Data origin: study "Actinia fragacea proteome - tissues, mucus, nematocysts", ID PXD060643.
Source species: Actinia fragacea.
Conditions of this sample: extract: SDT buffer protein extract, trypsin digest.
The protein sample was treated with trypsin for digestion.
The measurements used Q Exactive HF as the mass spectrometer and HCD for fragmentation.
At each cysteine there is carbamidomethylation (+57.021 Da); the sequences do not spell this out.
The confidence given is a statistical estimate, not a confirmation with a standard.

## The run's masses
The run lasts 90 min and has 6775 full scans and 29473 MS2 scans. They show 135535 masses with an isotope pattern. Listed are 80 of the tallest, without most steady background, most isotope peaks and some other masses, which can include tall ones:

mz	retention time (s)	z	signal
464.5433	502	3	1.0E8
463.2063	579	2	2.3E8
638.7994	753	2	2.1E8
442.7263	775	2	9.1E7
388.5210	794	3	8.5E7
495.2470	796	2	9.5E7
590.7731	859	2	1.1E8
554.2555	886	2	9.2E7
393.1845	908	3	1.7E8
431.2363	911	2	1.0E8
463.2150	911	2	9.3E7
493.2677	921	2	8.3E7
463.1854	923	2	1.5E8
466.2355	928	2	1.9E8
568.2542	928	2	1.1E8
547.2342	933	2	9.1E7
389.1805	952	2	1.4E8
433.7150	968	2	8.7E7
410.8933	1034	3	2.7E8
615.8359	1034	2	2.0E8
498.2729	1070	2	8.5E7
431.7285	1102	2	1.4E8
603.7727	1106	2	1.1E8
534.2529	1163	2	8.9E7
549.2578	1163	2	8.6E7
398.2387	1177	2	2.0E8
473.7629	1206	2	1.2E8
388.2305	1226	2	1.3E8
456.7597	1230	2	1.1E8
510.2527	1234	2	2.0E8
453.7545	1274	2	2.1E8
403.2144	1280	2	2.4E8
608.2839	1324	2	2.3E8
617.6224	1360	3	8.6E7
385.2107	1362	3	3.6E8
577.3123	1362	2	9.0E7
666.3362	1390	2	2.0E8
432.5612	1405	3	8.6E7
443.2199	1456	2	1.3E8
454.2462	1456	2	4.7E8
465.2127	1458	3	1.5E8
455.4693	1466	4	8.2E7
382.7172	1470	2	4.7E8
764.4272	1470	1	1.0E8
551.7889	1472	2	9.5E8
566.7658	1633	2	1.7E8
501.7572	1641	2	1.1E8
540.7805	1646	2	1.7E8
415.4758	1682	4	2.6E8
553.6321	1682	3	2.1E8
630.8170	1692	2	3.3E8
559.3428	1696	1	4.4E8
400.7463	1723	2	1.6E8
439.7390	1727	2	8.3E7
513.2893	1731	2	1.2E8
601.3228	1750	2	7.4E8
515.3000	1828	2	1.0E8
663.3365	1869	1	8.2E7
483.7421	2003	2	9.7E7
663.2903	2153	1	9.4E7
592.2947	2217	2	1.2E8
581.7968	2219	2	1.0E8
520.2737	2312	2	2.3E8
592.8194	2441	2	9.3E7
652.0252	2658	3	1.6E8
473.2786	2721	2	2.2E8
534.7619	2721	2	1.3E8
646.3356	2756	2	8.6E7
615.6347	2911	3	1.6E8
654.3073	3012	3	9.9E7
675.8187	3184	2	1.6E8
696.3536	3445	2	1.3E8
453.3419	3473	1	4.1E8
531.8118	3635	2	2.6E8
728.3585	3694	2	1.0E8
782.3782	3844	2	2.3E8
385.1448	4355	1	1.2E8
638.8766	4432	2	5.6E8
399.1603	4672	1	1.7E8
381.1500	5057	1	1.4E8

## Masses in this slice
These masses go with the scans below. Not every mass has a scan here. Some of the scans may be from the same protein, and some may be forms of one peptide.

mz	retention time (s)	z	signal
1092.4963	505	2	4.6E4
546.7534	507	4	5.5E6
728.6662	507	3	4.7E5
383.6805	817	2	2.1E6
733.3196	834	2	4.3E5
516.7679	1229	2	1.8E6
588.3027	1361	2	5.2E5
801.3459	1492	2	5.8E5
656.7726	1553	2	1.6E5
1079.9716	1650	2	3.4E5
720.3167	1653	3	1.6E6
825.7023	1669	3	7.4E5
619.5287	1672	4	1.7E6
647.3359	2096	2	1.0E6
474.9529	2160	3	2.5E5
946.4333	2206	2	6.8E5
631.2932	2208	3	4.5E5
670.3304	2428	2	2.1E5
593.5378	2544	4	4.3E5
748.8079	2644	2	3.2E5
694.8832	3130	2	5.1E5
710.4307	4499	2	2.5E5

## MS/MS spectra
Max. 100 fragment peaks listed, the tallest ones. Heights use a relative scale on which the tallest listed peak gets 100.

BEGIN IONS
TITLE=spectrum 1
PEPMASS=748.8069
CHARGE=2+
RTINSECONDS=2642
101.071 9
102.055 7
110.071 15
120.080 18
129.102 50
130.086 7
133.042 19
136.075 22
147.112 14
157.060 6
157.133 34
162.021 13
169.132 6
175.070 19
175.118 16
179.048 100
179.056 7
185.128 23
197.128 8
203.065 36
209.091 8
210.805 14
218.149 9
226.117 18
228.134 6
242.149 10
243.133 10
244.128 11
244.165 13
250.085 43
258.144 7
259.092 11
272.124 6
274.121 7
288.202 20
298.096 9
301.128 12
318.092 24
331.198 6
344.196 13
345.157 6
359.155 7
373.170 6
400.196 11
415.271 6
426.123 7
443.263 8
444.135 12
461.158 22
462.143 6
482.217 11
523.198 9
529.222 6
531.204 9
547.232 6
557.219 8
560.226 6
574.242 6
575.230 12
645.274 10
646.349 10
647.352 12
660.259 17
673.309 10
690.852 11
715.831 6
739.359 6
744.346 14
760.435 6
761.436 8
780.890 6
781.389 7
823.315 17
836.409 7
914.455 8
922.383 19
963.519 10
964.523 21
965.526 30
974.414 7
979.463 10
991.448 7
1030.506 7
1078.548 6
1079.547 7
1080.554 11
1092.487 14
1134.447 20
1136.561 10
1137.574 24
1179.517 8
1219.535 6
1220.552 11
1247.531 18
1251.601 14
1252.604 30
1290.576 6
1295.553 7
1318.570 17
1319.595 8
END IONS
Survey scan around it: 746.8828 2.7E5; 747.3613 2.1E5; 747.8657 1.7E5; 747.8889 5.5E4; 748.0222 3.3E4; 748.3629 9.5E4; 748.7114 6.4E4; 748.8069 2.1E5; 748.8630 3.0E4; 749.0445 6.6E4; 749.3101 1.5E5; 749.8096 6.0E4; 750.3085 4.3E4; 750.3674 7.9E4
Annotated peaks: y1 +C 179.048, y2 +A 250.085, y4 +CL 523.198, y5 +H 660.259, y6 +Y 823.315, y7 +V 922.383, y9 +GL 1092.487, y10 +S 1179.517, b2 +SD 203.065, b3 +D 318.092, b5 +SG 462.143, b6 +L 575.230, b9 +VYH 974.414, b10 +C 1134.447, b11 +L 1247.531, b12 +A 1318.570, y3-H2O 345.157, b5-H2O 444.135, b6-H2O 557.219, a2 175.070, a6 547.232, a11 1219.535, a12 1290.576, int SGL 258.144, int DSGL 373.170, int VYH 400.196, int YHC 461.158, int HCLA 482.217, int VYHC 560.226, int YHCL 574.242, immonium H 110.071, immonium C(cam) 133.042, immonium Y 136.075
Match: SDDSGLVYHCLAC, probability 99%

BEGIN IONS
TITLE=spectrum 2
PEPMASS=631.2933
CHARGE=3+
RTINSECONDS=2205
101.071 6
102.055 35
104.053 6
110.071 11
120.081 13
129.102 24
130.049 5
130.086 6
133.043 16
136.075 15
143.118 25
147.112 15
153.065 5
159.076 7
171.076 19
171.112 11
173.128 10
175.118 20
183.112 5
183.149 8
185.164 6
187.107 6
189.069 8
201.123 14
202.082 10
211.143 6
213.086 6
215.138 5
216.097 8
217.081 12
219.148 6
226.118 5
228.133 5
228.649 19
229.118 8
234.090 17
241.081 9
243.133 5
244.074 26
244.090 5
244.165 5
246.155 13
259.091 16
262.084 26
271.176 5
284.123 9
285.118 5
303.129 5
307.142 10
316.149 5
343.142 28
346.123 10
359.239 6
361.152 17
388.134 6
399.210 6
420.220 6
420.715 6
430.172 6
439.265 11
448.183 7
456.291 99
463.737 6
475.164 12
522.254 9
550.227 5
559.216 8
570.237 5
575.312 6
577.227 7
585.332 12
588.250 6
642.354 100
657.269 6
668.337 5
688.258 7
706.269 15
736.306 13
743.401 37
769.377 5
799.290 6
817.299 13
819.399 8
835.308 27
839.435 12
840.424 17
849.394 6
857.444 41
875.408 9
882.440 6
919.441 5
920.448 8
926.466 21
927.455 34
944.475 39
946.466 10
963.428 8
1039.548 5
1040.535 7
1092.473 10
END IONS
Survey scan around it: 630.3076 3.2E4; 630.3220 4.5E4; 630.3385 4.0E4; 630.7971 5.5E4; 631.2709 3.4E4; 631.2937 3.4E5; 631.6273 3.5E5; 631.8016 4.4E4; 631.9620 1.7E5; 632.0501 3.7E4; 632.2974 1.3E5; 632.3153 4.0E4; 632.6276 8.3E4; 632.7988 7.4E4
Annotated peaks: y1 +R 175.118, y2 +A 246.155, y3 +I 359.239, y4 +P 456.291, y4^2 228.649, y5 +E 585.332, y6 +G 642.354, y7 +T 743.401, y8 +N 857.444, y9 +S 944.475, b2 +CT 262.084, b3 +V 361.152, b4 +S 448.183, b5 +E 577.227, b6 +E 706.269, b7 +E 835.308, y4-NH3 439.265, y8-H2O 839.435, y8-NH3 840.424, y8-H2O^2 420.220, y8-NH3^2 420.715, y9-H2O 926.466, y9-NH3 927.455, y9-H2O^2 463.737, y10-H2O 1039.548, y10-NH3 1040.535, b2-H2O 244.074, b3-H2O 343.142, b4-H2O 430.172, b5-H2O 559.216, b6-H2O 688.258, b7-H2O 817.299, a1 133.043, a2 234.090, int TG 159.076, int TV-CO 173.128, int TV-H2O 183.112, int PI-CO 183.149, int VS 187.107, int TV 201.123, int SN 202.082, int PI 211.143, int EL-CO 215.138, int NT 216.097, int SE 217.081, int EE-H2O 241.081, int EL 243.133, int EE 259.091, int GEP 284.123, int SNT-H2O 285.118, int SNT 303.129, int VSE 316.149, int SEE 346.123, int EEE 388.134, int SEEE 475.164, immonium E 102.055
Match: CTVSEEELSNTGEPIAR, probability 99%

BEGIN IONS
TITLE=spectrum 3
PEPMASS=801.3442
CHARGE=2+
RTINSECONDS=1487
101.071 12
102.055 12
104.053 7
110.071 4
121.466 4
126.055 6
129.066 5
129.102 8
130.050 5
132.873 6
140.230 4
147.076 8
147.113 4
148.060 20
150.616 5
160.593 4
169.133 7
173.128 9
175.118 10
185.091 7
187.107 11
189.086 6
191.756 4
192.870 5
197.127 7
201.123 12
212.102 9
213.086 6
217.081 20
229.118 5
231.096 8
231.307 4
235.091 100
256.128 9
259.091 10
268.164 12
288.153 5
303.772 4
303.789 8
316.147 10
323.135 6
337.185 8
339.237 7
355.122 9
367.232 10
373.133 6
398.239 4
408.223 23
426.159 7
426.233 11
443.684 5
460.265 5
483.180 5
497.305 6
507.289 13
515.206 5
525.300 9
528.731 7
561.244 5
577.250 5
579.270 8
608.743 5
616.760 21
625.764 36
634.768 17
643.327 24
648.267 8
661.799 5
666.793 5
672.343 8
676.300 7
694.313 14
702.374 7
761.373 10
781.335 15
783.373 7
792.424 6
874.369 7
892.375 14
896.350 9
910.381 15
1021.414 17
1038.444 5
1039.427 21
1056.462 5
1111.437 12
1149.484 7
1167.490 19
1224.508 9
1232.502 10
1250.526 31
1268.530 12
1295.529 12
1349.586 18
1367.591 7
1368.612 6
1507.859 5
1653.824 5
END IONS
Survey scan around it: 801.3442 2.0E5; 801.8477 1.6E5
Annotated peaks: y1 +E 148.060, y2 +S 235.091, b2 +EE 259.091, b3 +N 373.133, b6 +ALH 694.313, b7 +S 781.335, b8 +E 910.381, b9 +E 1039.427, b10 +Q 1167.490, b11 +T 1268.530, b11^2 634.768, b12 +V 1367.591, y1-H2O 130.050, y2-H2O 217.081, y3-H2O 316.147, b3-H2O 355.122, b4-H2O 426.159, b6-H2O 676.300, b8-H2O 892.375, b9-H2O 1021.414, b10-H2O 1149.484, b11-H2O 1250.526, b11-H2O^2 625.764, b12-H2O 1349.586, a1 102.055, a2 231.096, int TV-CO 173.128, int VS 187.107, int TV 201.123, int TVS 288.153, int HSEE 483.180, immonium Q 101.071, immonium H 110.071
Match: EENALHSEEQTVSE, probability 99%

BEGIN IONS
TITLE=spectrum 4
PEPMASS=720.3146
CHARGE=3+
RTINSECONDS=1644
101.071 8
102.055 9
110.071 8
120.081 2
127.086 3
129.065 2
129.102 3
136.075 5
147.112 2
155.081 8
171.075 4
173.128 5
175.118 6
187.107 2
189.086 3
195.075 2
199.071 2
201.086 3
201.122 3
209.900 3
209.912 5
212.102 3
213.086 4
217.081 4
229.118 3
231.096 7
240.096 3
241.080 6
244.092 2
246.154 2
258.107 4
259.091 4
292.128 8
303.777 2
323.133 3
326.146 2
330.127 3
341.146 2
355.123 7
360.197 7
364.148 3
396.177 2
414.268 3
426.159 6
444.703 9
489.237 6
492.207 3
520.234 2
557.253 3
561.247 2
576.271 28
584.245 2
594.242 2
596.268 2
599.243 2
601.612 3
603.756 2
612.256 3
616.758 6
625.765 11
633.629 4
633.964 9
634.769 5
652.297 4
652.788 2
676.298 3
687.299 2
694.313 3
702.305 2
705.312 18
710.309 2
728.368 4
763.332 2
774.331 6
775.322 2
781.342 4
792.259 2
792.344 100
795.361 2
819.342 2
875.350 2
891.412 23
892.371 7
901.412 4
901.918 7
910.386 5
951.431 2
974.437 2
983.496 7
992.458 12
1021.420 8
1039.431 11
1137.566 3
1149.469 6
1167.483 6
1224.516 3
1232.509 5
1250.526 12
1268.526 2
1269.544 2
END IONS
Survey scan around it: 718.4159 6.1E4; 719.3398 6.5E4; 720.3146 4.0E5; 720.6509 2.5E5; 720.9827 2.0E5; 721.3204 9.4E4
Compared with scan 3, the neutral mass is about 557.25 Da heavier. Recurring here: that scan's b2, b6, b7, b8, b9, b10, b11 and b11^2. Moved by the same mass: scan 3's y1 to 705.312 (y6 here), y2 to 792.344 (y7 here).
Annotated peaks: y1 +R 175.118, y2 +A 246.154, y3 +N 360.197, y4 +E 489.237, y5 +S 576.271, y6 +E 705.312, y7 +S 792.344, y8 +V 891.412, y9 +T 992.458, b2 +EE 259.091, b5 +NAL 557.253, b6 +H 694.313, b7 +S 781.342, b8 +E 910.386, b9 +E 1039.431, b10 +Q 1167.483, b10^2 584.245, b11 +T 1268.526, b11^2 634.769, y6-H2O 687.299, y7-H2O 774.331, y7-NH3 775.322, b2-H2O 241.080, b3-H2O 355.123, b4-H2O 426.159, b6-H2O 676.298, b7-H2O 763.332, b8-H2O 892.371, b9-H2O 1021.420, b10-H2O 1149.469, b11-H2O 1250.526, b11-H2O^2 625.765, a1 102.055, a2 231.096, int TV-CO 173.128, int VS 187.107, int SE-CO 189.086, int SE-H2O 199.071, int TV 201.122, int SE 217.081, int EQ-H2O 240.096, int EN 244.092, int EQ 258.107, immonium Q 101.071, immonium H 110.071
Match: EENALHSEEQTVSESENAR, probability 90%

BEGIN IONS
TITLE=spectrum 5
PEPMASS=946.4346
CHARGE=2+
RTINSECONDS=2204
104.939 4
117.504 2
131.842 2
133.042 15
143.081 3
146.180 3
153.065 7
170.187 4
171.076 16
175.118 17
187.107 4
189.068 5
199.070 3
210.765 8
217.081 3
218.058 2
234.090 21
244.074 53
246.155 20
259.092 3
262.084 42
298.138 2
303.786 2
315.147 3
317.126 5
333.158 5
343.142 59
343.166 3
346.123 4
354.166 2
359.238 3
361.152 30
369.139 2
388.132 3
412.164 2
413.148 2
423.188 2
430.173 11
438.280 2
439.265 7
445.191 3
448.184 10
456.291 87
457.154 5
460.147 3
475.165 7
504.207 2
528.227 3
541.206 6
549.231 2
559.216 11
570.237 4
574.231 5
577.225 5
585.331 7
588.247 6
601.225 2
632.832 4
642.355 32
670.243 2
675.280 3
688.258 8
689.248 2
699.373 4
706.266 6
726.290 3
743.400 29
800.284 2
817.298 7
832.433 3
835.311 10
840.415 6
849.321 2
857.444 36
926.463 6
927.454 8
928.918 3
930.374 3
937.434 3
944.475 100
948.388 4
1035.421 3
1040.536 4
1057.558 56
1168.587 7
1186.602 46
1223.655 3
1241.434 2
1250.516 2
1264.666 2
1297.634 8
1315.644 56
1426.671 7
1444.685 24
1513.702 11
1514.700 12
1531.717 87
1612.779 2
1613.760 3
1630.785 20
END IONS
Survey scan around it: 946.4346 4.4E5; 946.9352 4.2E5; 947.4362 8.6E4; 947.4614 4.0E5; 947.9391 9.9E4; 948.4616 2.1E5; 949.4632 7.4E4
Same neutral mass as scan 2, at another charge and at about the same time. Shared peaks include scan 2's y2, y3, y4, y5, y6, y7, y8 and y9.
Annotated peaks: y1 +R 175.118, y2 +A 246.155, y3 +I 359.238, y4 +P 456.291, y5 +E 585.331, y6 +G 642.355, y7 +T 743.400, y8 +N 857.444, y9 +S 944.475, y10 +L 1057.558, y11 +E 1186.602, y12 +E 1315.644, y13 +E 1444.685, y14 +S 1531.717, y15 +V 1630.785, b2 +CT 262.084, b3 +V 361.152, b4 +S 448.184, b5 +E 577.225, b6 +E 706.266, b7 +E 835.311, b8 +L 948.388, b9 +S 1035.421, b11 +NT 1250.516, y4-H2O 438.280, y4-NH3 439.265, y8-NH3 840.415, y9-H2O 926.463, y9-NH3 927.454, y10-NH3 1040.536, y11-H2O 1168.587, y12-H2O 1297.634, y13-H2O 1426.671, y14-H2O 1513.702, y14-NH3 1514.700, y15-H2O 1612.779, y15-NH3 1613.760, b2-H2O 244.074, b3-H2O 343.142, b4-H2O 430.173, b5-H2O 559.216, b6-H2O 688.258, b7-H2O 817.298, b8-H2O 930.374, a1 133.042, a2 234.090, a3 333.158, a5 549.231, parent-H2O^2 937.434, int VS 187.107, int SE-H2O 199.070, int SE 217.081, int EE 259.092, int SEE 346.123, int EEE 388.132, int VSEE 445.191, int SEEE 475.165
Match: CTVSEEELSNTGEPIAR, probability 99%

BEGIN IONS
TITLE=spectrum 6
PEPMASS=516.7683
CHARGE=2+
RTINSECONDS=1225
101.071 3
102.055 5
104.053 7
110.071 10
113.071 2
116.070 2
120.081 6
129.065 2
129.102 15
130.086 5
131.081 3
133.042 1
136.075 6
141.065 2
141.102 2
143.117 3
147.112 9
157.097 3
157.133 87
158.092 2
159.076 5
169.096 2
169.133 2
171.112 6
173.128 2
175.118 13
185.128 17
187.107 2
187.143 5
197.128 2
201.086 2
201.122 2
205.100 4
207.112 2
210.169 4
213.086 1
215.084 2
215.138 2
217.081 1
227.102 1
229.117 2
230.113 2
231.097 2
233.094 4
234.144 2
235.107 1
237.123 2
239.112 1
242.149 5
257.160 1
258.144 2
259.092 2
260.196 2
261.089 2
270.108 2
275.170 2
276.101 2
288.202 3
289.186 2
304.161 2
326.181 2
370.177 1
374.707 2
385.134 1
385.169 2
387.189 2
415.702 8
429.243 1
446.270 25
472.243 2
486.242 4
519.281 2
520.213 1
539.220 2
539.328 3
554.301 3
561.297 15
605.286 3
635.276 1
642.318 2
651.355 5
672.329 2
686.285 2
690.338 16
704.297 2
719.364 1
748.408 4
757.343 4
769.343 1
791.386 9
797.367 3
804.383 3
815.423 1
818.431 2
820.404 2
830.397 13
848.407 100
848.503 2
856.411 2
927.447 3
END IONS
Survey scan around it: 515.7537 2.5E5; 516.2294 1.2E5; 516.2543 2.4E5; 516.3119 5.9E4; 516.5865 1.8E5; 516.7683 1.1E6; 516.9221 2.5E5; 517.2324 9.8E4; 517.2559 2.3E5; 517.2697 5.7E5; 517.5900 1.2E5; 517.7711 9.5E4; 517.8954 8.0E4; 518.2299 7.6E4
Annotated peaks: y1 +R 175.118, y2 +L 288.202, y4 +GT 446.270, y5 +D 561.297, y6 +E 690.338, y7 +T 791.386, y8 +G 848.407, b2 +AI 185.128, b3 +G 242.149, b5 +TE 472.243, y1-NH3 158.092, y4-NH3 429.243, y6-H2O 672.329, y7-H2O^2 387.189, y8-H2O 830.397, y8-H2O^2 415.702, a2 157.133, int GT-CO 131.081, int GT-H2O 141.065, int IG-CO 143.117, int GT 159.076, int IG 171.112, int TL-CO 187.143, int TL-H2O 197.128, int TE-H2O 213.086, int TL 215.138, int TE 231.097, immonium E 102.055
Match: AIGTEDGTLR, probability 99%

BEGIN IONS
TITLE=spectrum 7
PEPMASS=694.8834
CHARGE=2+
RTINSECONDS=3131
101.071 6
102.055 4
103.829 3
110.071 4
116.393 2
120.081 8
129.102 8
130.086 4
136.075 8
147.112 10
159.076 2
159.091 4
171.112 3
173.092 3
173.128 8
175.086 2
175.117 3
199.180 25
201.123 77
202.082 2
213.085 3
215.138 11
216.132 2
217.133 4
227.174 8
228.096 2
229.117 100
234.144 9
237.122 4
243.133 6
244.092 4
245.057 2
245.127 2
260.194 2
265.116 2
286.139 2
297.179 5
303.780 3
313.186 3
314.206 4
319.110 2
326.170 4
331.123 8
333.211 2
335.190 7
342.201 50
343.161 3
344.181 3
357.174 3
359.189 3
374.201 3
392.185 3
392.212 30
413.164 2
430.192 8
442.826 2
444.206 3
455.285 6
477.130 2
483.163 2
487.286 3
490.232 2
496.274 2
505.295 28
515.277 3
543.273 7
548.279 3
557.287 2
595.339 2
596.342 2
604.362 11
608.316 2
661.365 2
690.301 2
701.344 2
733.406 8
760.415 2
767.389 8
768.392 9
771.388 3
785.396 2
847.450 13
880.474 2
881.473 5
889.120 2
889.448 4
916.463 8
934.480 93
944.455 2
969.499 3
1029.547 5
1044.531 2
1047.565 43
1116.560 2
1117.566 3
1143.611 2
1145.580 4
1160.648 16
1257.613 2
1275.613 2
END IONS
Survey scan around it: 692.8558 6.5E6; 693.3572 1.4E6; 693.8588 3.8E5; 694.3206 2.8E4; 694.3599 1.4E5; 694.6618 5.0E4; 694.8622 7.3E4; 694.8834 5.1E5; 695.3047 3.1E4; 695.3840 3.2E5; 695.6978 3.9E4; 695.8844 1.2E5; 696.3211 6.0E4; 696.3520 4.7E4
Annotated peaks: y1 +K 147.112, y2 +S 234.144, y3 +T 335.190, y4 +G 392.212, y5 +I 505.295, y6 +V 604.362, y7 +E 733.406, y8 +N 847.450, y9 +S 934.480, y10 +I 1047.565, y11 +L 1160.648, b2 +DI 229.117, b3 +L 342.201, b4 +I 455.285, b7 +SNE 785.396, y1-H2O 129.102, y1-NH3 130.086, y2-H2O 216.132, y4-H2O 374.201, y5-H2O 487.286, y9-H2O 916.463, y10-H2O 1029.547, y10-H2O^2 515.277, y11-NH3 1143.611, b7-H2O 767.389, a2 201.123, a3 314.206, int GT 159.076, int IG 171.112, int IL-CO 199.180, int SN 202.082, int IL 227.174, int NE 244.092, int SNE 331.123, int NEV 343.161, int IGTS 359.189, int SNEV 430.192, int ISNE 444.206, immonium E 102.055
Match: DILISNEVIGTSK, probability 99%

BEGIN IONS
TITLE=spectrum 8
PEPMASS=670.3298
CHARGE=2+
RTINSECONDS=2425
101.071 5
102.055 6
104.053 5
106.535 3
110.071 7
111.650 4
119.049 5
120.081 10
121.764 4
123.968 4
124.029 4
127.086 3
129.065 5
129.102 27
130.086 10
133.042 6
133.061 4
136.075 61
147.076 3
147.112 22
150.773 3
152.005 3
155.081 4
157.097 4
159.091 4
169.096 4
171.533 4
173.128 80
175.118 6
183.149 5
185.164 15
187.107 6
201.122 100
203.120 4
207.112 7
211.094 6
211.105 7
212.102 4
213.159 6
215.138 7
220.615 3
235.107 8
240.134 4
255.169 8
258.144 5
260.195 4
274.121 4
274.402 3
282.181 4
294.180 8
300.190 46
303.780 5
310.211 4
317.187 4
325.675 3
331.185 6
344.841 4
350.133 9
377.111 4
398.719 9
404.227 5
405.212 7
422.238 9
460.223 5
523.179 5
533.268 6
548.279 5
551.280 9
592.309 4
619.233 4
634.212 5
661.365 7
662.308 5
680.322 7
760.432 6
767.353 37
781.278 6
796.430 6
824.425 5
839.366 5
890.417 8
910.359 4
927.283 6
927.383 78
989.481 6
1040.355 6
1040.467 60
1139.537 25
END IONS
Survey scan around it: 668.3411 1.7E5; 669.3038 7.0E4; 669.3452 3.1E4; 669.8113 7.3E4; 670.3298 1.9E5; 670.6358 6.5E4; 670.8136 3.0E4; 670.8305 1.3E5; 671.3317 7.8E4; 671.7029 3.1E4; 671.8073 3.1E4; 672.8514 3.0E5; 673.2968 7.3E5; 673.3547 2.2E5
Annotated peaks: y1 +K 147.112, y2 +F 294.180, y3 +Q 422.238, y4 +E 551.280, y5 +E 680.322, y6 +S 767.353, y7 +C 927.383, y8 +I 1040.467, y9 +V 1139.537, b2 +SL 201.122, b3 +V 300.190, y1-H2O 129.102, y1-NH3 130.086, y3-H2O 404.227, y3-NH3 405.212, y4-H2O 533.268, y5-H2O 662.308, y7-NH3 910.359, b3-H2O 282.181, a2 173.128, int LV-CO 185.164, int LV 213.159, int IC 274.121, int CSE 377.111, int VICS 460.223, immonium Q 101.071, immonium E 102.055, immonium F 120.081, immonium C(cam) 133.042
Match: SLVICSEEQFK, probability 99%

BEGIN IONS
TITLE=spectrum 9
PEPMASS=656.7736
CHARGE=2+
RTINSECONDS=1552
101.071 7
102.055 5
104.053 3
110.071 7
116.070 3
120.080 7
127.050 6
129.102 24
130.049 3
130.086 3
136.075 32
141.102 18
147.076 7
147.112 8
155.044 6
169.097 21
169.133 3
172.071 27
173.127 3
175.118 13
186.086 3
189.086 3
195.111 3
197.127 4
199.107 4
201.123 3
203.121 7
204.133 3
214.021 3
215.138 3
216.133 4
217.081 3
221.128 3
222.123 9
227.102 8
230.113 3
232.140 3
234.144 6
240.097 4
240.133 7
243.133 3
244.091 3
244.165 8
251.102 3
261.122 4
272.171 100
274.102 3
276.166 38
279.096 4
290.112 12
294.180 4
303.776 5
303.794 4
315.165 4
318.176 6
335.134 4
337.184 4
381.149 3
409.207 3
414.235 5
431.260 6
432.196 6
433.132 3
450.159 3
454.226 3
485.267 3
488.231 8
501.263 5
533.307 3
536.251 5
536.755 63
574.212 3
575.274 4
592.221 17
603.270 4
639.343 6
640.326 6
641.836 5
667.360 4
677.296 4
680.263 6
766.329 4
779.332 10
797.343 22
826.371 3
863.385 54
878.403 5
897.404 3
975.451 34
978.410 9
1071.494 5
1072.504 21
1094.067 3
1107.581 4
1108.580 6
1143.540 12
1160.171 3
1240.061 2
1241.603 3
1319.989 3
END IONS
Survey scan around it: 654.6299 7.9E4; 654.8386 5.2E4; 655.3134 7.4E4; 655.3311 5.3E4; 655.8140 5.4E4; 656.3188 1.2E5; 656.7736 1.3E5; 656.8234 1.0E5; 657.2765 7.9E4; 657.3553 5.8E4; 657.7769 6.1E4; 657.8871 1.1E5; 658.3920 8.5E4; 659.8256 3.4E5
Annotated peaks: y1 +R 175.118, y2 +P 272.171, y5 +TDD 603.270, y6 +Y 766.329, y7 +P 863.385, y7^2 432.196, y8 +D 978.410, b2 +GN 172.071, b3 +Y 335.134, b4 +D 450.159, b2-NH3 155.044, b4-NH3 433.132, int PYTDD 592.221, immonium Y 136.075
Match: GNYDPYTDDPR, probability 99%

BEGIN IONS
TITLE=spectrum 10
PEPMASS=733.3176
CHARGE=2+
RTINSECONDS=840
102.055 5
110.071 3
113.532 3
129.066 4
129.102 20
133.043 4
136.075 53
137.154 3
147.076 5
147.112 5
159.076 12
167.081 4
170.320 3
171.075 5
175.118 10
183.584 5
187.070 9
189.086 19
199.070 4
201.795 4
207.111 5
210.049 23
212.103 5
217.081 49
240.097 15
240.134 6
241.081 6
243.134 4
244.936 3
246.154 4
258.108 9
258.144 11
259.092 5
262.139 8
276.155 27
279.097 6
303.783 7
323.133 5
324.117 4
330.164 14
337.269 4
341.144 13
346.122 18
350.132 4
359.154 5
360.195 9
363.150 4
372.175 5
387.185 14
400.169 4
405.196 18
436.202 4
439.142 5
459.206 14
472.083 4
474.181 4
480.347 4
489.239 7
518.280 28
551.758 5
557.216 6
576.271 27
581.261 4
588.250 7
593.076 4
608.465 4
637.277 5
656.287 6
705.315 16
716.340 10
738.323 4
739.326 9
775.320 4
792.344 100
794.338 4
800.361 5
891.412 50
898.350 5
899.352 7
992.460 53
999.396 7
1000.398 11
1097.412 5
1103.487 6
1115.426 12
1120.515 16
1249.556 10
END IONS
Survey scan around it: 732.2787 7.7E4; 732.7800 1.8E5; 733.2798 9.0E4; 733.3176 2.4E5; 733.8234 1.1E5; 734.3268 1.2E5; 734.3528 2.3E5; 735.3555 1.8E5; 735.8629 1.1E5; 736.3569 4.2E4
Against scan 4, this peptide measures about 693.30 Da lighter. The peaks in common include that scan's y2, y3, y4, y5, y6, y7, y8 and y9. Moved by the same mass: that scan's b8 to 217.081 (b2 here), b9 to 346.122 (b3 here), b10 to 474.181 (b4 here).
Annotated peaks: y1 +R 175.118, y2 +A 246.154, y3 +N 360.195, y4 +E 489.239, y5 +S 576.271, y6 +E 705.315, y7 +S 792.344, y8 +V 891.412, y9 +T 992.460, y10 +Q 1120.515, y11 +E 1249.556, b2 +SE 217.081, b3 +E 346.122, b4 +Q 474.181, y7-NH3 775.320, y10-NH3 1103.487, y10-H2O^2 551.758, b2-H2O 199.070, b5-H2O 557.216, b6-H2O 656.287, a2 189.086, int EQ-H2O 240.097, int EE-H2O 241.081, int EQ 258.108, int EE 259.092, int EQT-H2O 341.144, int EQT 359.154, immonium E 102.055
Match: SEEQTVSESENAR, probability 90%

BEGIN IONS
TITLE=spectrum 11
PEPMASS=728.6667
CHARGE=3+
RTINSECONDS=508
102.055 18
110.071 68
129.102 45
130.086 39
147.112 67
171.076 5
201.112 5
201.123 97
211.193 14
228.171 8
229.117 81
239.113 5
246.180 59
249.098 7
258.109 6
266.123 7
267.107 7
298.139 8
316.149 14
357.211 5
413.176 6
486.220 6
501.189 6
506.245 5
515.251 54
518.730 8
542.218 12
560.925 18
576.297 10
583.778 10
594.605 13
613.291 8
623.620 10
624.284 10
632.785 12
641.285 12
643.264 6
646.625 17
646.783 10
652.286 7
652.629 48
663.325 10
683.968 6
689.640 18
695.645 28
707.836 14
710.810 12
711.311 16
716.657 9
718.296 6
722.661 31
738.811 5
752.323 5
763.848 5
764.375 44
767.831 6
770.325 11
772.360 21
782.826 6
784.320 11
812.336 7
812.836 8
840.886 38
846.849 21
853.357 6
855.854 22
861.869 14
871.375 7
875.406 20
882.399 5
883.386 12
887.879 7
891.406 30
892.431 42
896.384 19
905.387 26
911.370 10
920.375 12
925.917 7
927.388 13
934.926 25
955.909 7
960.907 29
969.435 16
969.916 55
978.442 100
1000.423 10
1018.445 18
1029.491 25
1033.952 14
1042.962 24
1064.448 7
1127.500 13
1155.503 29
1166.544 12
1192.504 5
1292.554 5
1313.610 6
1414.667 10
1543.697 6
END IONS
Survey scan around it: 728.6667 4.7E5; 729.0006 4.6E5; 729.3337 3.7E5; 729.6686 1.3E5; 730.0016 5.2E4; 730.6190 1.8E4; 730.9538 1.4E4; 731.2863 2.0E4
Annotated peaks: y1 +K 147.112, y2 +V 246.180, y5 +NSE 576.297, y6 +S 663.325, y7 +T 764.375, y8 +Q 892.431, y9 +H 1029.491, y9^2 515.251, y10 +H 1166.544, y10^2 583.778, y11 +F 1313.610, y12 +T 1414.667, y12^2 707.836, y13 +E 1543.697, y13^2 772.360, y14^2 +H 840.886, y15^2 +T 891.406, y16^2 +S 934.926, y16^3 623.620, y17^2 +S 978.442, y17^3 652.629, y18^2 +E 1042.962, y18^3 695.645, b2 +VE 229.117, b3 +S 316.149, b6 +STH 641.285, b7 +E 770.325, b8 +T 871.375, b9 +F 1018.445, b10 +H 1155.503, b11 +H 1292.554, b11^2 646.783, b12^2 +Q 710.810, b15^2 +TSN 861.869, b16^2 +S 905.387, b17^2 +E 969.916, y1-H2O 129.102, y1-NH3 130.086, y2-H2O 228.171, y3-H2O 357.211, y8-NH3 875.406, y9-H2O^2 506.245, y13-NH3^2 763.848, y15-H2O^2 882.399, y16-H2O^2 925.917, y17-H2O^2 969.435, y18-H2O^2 1033.952, b3-H2O 298.139, b5-H2O 486.220, b7-H2O 752.323, b8-H2O 853.357, b9-H2O 1000.423, b16-H2O^2 896.384, b17-H2O^2 960.907, a2 201.123, a6 613.291, a10 1127.500, parent-H2O^3 722.661, int TH 239.113, int HE-H2O 249.098, int HQ 266.123, int HE 267.107, int SSTH 413.176, immonium E 102.055, immonium H 110.071, b12^2 iso1 711.311
Match: VESSTHETFHHQTSNSEVK, probability 99%

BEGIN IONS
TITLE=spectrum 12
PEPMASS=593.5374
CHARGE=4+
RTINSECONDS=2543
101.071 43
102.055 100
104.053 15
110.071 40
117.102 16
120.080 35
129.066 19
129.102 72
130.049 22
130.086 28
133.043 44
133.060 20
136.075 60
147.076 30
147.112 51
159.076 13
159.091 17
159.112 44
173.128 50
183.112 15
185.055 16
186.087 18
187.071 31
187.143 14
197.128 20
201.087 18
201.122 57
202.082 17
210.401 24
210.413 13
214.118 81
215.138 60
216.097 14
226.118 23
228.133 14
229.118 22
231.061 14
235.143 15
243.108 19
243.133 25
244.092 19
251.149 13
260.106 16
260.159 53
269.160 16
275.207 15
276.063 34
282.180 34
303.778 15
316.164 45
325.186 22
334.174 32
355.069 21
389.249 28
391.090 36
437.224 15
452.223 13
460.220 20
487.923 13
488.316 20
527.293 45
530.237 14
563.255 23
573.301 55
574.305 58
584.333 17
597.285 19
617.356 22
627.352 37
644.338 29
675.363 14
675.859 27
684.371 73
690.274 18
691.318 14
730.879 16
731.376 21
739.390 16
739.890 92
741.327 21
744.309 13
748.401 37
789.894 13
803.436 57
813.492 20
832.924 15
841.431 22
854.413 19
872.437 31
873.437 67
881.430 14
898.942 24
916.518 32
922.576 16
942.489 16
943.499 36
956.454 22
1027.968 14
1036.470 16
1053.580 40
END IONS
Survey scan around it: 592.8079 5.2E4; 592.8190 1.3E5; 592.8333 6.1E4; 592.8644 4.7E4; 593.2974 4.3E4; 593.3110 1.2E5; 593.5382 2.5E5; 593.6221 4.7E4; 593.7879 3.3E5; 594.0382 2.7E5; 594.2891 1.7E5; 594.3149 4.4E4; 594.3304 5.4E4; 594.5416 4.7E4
Annotated peaks: y1 +K 147.112, y2 +K 275.207, y3 +N 389.249, y4 +V 488.316, y5 +E 617.356, y6 +W 803.436, y7 +L 916.518, y8 +H 1053.580, y8^2 527.293, y10^2 +SI 627.352, y11^2 +N 684.371, y12^2 +Q 748.401, y14^2 +GE 841.431, y15^2 +D 898.942, y16^2 +D 956.454, y17^2 +C 1036.470, y17^3 691.318, b2 +IS 201.122, b4 +VC 460.220, b6 +DD 690.274, y1-H2O 129.102, y1-NH3 130.086, y11-H2O^2 675.363, y11-NH3^2 675.859, y12-H2O^2 739.390, y12-NH3^2 739.890, y14-NH3^2 832.924, y17-NH3^2 1027.968, b2-H2O 183.112, b3-H2O 282.180, a2 173.128, int CDD 391.090, int HLW 437.224, int NSIH 452.223, immonium Q 101.071, immonium E 102.055, immonium H 110.071, immonium C(cam) 133.043, immonium W 159.091
Match: ISVCDDGEQNSIHLWEVNKK, probability 99%

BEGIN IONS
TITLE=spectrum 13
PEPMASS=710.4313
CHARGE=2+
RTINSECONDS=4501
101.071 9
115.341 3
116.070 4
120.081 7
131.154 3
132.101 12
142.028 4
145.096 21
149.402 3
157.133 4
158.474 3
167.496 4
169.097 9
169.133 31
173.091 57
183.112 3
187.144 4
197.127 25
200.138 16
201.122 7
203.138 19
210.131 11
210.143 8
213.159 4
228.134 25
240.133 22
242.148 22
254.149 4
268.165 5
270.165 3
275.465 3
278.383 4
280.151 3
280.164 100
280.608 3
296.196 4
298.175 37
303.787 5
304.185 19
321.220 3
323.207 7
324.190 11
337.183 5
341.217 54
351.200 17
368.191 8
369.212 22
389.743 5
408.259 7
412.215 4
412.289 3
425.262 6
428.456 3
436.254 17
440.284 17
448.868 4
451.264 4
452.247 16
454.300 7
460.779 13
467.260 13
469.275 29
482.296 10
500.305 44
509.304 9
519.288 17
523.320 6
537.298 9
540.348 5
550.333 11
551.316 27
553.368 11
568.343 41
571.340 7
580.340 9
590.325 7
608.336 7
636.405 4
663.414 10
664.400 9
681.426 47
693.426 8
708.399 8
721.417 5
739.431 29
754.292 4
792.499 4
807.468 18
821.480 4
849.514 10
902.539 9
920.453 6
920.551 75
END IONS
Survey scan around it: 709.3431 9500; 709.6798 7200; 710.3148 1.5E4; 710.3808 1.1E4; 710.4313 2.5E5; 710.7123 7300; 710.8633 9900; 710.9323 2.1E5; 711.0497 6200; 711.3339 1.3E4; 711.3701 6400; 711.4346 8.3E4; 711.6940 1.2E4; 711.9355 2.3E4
Annotated peaks: y1 +L 132.101, y2 +A 203.138, y3 +T 304.185, y5 +PV 500.305, y6 +A 571.340, y8 +PA 739.431, b2 +QV 228.134, b3 +L 341.217, b4 +Q 469.275, b5 +V 568.343, b6 +I 681.426, b8 +PA 849.514, b9 +A 920.551, y5-H2O 482.296, y8-H2O 721.417, b3-H2O 323.207, b3-NH3 324.190, b4-H2O 451.264, b4-NH3 452.247, b5-H2O 550.333, b5-NH3 551.316, b6-H2O 663.414, b6-NH3 664.400, b9-H2O 902.539, a1 101.071, a2 200.138, a5 540.348, int TA-CO 145.096, int PA 169.097, int PV-CO 169.133, int TA 173.091, int VT-H2O 183.112, int PV 197.127, int VT 201.122, int VL 213.159, int PAA 240.133, int LQ 242.148, int APV 268.165, int PVT-H2O 280.164, int PVT 298.175, int PAAP 337.183, int APVT 369.212, int PAAPV 436.254, int VLQV 440.284, int LQVI 454.300, int PAAPVT 537.298
Match: QVLQVIPAAPVTAL, probability 99%

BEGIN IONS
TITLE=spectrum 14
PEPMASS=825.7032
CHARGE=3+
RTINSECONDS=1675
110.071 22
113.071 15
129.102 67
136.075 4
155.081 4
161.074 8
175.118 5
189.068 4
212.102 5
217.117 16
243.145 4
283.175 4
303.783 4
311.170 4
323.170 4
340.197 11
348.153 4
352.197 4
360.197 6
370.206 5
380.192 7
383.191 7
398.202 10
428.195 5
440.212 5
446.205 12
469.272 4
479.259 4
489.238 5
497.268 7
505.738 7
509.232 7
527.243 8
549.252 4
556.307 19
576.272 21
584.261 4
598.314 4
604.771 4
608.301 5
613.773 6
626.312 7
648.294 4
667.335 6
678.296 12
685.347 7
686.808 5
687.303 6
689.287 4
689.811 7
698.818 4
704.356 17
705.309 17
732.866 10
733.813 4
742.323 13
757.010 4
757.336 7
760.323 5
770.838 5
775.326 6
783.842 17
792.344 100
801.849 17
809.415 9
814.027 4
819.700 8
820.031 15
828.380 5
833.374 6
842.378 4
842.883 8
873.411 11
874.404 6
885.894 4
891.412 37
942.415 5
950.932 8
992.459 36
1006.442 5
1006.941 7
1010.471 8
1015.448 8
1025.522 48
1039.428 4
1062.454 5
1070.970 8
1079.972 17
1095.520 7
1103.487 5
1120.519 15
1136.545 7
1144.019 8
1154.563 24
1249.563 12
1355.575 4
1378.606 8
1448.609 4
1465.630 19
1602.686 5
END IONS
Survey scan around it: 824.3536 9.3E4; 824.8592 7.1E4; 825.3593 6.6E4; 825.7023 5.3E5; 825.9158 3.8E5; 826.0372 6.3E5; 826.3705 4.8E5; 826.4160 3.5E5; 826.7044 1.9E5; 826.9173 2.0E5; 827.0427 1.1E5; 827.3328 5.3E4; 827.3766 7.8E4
Against scan 4, the neutral mass is about 316.17 Da heavier. Recurring here: scan 4's y1, y3, y4, y5, y6, y7, y8 and y9. Moved by the same mass, divided by the ion's charge: scan 4's b5 to 873.411 (b8 here), b6 to 1010.471 (b9 here), b9 to 1355.575 (b12 here), b10^2 to 742.323 (b13^2 here).
Annotated peaks: y1 +R 175.118, y3 +NA 360.197, y4 +E 489.238, y5 +S 576.272, y6 +E 705.309, y7 +S 792.344, y8 +V 891.412, y9 +T 992.459, y10 +Q 1120.519, y11 +E 1249.563, y12 +E 1378.606, y12^2 689.811, y13 +S 1465.630, y14 +H 1602.686, y14^2 801.849, y17^2 +NAL 950.932, y18^2 +E 1015.448, y19^2 +E 1079.972, y20^2 +K 1144.019, b2 +GM 189.068, b4 +KE 446.205, b6 +EN 689.287, b7 +A 760.323, b8 +L 873.411, b9 +H 1010.471, b9^2 505.738, b10^2 +S 549.252, b11^2 +E 613.773, b12 +E 1355.575, b12^2 678.296, b13^2 +Q 742.323, b15^2 +TV 842.378, b16^2 +S 885.894, y6-H2O 687.303, y7-NH3 775.326, y10-NH3 1103.487, y13-NH3 1448.609, y17-NH3^2 942.415, y18-H2O^2 1006.442, y18-NH3^2 1006.941, y19-H2O^2 1070.970, b4-H2O 428.195, b11-H2O^2 604.771, b13-NH3^2 733.813, b14-H2O^2 783.842, b15-H2O^2 833.374, a2 161.074, parent-H2O^3 819.700, parent-NH3^3 820.031, immonium H 110.071, b15^2 iso1 842.883
Match: GMKEENALHSEEQTVSESENAR, probability 99%

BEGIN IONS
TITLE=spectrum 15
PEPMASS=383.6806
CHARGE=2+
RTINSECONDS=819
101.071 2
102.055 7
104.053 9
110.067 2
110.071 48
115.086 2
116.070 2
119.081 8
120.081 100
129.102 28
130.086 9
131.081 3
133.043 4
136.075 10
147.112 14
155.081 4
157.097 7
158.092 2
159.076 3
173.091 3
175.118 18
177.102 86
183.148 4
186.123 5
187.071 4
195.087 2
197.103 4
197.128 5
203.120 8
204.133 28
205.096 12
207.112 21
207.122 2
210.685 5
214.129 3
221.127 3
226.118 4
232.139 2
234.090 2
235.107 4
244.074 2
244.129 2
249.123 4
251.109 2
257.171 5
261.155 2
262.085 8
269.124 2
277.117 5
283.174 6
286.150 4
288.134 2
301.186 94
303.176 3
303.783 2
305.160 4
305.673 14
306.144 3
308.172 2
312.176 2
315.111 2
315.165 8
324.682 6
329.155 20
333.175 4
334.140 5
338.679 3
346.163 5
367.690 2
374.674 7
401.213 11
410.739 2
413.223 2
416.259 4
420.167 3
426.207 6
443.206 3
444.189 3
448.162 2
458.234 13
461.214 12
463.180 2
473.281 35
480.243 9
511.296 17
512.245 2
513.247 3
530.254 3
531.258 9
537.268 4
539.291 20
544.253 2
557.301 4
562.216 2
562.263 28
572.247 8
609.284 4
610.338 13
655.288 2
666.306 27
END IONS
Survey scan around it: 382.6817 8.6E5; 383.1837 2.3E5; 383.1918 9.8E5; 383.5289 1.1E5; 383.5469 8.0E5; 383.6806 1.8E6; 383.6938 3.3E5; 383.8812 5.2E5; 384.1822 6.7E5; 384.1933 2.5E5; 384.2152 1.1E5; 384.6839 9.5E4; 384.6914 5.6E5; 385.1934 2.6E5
Annotated peaks: y1 +K 147.112, y2 +G 204.133, y3 +P 301.186, y4 +C 461.214, y5 +T 562.263, b2 +GF 205.096, b3 +T 306.144, y1-H2O 129.102, y1-NH3 130.086, y2-H2O 186.123, y3-H2O 283.174, y4-H2O 443.206, y4-NH3 444.189, y5-H2O 544.253, y6-H2O^2 346.163, b3-H2O 288.134, b4-H2O 448.162, a2 177.102, parent-H2O^2 374.674, int PG 155.081, int FT-CO 221.127, int TC-CO 234.090, int TC-H2O 244.074, int FT 249.123, int TC 262.085, int CPG 315.111, immonium F 120.081, immonium C(cam) 133.043
Match: GFTCPGK, probability 98%

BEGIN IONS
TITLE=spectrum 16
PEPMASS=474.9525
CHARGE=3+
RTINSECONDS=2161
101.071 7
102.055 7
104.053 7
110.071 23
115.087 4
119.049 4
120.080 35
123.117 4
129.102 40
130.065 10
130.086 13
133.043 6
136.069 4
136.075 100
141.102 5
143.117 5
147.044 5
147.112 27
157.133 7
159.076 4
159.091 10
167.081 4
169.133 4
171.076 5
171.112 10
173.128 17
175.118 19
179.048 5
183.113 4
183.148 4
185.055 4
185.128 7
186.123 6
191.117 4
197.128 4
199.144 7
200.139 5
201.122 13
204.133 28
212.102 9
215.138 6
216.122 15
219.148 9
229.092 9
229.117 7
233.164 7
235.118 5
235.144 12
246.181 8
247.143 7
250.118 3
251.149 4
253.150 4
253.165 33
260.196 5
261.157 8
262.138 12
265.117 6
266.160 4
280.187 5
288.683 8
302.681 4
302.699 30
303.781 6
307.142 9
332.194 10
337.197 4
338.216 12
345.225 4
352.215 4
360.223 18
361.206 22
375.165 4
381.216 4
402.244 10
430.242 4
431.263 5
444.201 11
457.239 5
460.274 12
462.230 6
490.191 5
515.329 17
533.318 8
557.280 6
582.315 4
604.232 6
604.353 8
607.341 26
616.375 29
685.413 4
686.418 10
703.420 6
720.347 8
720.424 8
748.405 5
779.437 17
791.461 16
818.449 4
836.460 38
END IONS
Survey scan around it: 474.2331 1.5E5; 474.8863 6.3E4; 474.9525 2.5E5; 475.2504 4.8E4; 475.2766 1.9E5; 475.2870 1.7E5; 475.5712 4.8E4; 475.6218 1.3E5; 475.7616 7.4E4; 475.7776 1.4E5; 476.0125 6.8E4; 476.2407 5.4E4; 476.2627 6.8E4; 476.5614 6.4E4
Annotated peaks: y1 +K 147.112, y2 +D 262.138, y3 +V 361.206, y4 +V 460.274, y5 +F 607.341, y6 +I 720.424, y7 +A 791.461, b2 +HK 266.160, b3 +A 337.197, b5 +PV 533.318, b7 +VA 703.420, b7^2 352.215, y1-H2O 129.102, y1-NH3 130.086, b7-H2O 685.413, int AIF 332.194, int IFV 360.223, int VAIF 431.263, immonium H 110.071, immonium F 120.080
Match: HKAPVVAIFVVDK, probability 99%

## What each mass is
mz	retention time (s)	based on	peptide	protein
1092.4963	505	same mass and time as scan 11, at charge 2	VESSTHETFHHQTSNSEVK	Lethal(2) giant larvae protein homolog 1-like isoform X1 (A0A6P8I5D4)
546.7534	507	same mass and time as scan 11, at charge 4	VESSTHETFHHQTSNSEVK	Lethal(2) giant larvae protein homolog 1-like isoform X1 (A0A6P8I5D4)
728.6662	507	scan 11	VESSTHETFHHQTSNSEVK	Lethal(2) giant larvae protein homolog 1-like isoform X1 (A0A6P8I5D4)
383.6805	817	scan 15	GFTCPGK	Lethal(2) giant larvae protein homolog 1-like isoform X1 (A0A6P8I5D4)
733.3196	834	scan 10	SEEQTVSESENAR	Lethal(2) giant larvae protein homolog 1-like isoform X1 (A0A6P8I5D4)
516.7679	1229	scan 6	AIGTEDGTLR	Lethal(2) giant larvae protein homolog 1-like isoform X1 (A0A6P8I5D4)
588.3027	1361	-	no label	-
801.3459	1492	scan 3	EENALHSEEQTVSE	Lethal(2) giant larvae protein homolog 1-like isoform X1 (A0A6P8I5D4)
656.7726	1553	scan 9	GNYDPYTDDPR	Lethal(2) giant larvae protein homolog 1-like isoform X1 (A0A6P8I5D4)
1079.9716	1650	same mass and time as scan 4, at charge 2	EENALHSEEQTVSESENAR	Lethal(2) giant larvae protein homolog 1-like isoform X1 (A0A6P8I5D4)
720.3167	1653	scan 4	EENALHSEEQTVSESENAR	Lethal(2) giant larvae protein homolog 1-like isoform X1 (A0A6P8I5D4)
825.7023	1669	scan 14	GMKEENALHSEEQTVSESENAR	Lethal(2) giant larvae protein homolog 1-like isoform X1 (A0A6P8I5D4)
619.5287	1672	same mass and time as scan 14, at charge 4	GMKEENALHSEEQTVSESENAR	Lethal(2) giant larvae protein homolog 1-like isoform X1 (A0A6P8I5D4)
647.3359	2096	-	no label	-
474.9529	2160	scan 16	HKAPVVAIFVVDK	Lethal(2) giant larvae protein homolog 1-like isoform X1 (A0A6P8I5D4)
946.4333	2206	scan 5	CTVSEEELSNTGEPIAR	Lethal(2) giant larvae protein homolog 1-like isoform X1 (A0A6P8I5D4)
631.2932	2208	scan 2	CTVSEEELSNTGEPIAR	Lethal(2) giant larvae protein homolog 1-like isoform X1 (A0A6P8I5D4)
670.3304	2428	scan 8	SLVICSEEQFK	Lethal(2) giant larvae protein homolog 1-like isoform X1 (A0A6P8I5D4)
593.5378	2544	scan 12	ISVCDDGEQNSIHLWEVNKK	Lethal(2) giant larvae protein homolog 1-like isoform X1 (A0A6P8I5D4)
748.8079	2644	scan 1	SDDSGLVYHCLAC	Lethal(2) giant larvae protein homolog 1-like isoform X1 (A0A6P8I5D4)
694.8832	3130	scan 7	DILISNEVIGTSK	Uncharacterized protein LOC116290248 (A0A6P8HKI2)
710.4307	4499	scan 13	QVLQVIPAAPVTAL	Lethal(2) giant larvae protein homolog 1-like isoform X1 (A0A6P8I5D4)

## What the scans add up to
- Scans 1, 2, 3, 4, 5, 6, 8, 9, 10, 11, 12, 13, 14, 15 and 16: 14 peptides of Lethal(2) giant larvae protein homolog 1-like isoform X1 (LOC116296285, A0A6P8I5D4, Actinia tenebrosa). These scans cover residues 53-62, 94-113, 488-498, 575-588, 620-636, 759-771, 795-805, 840-852, 1055-1095 and 1168-1174 of its 1192 residues.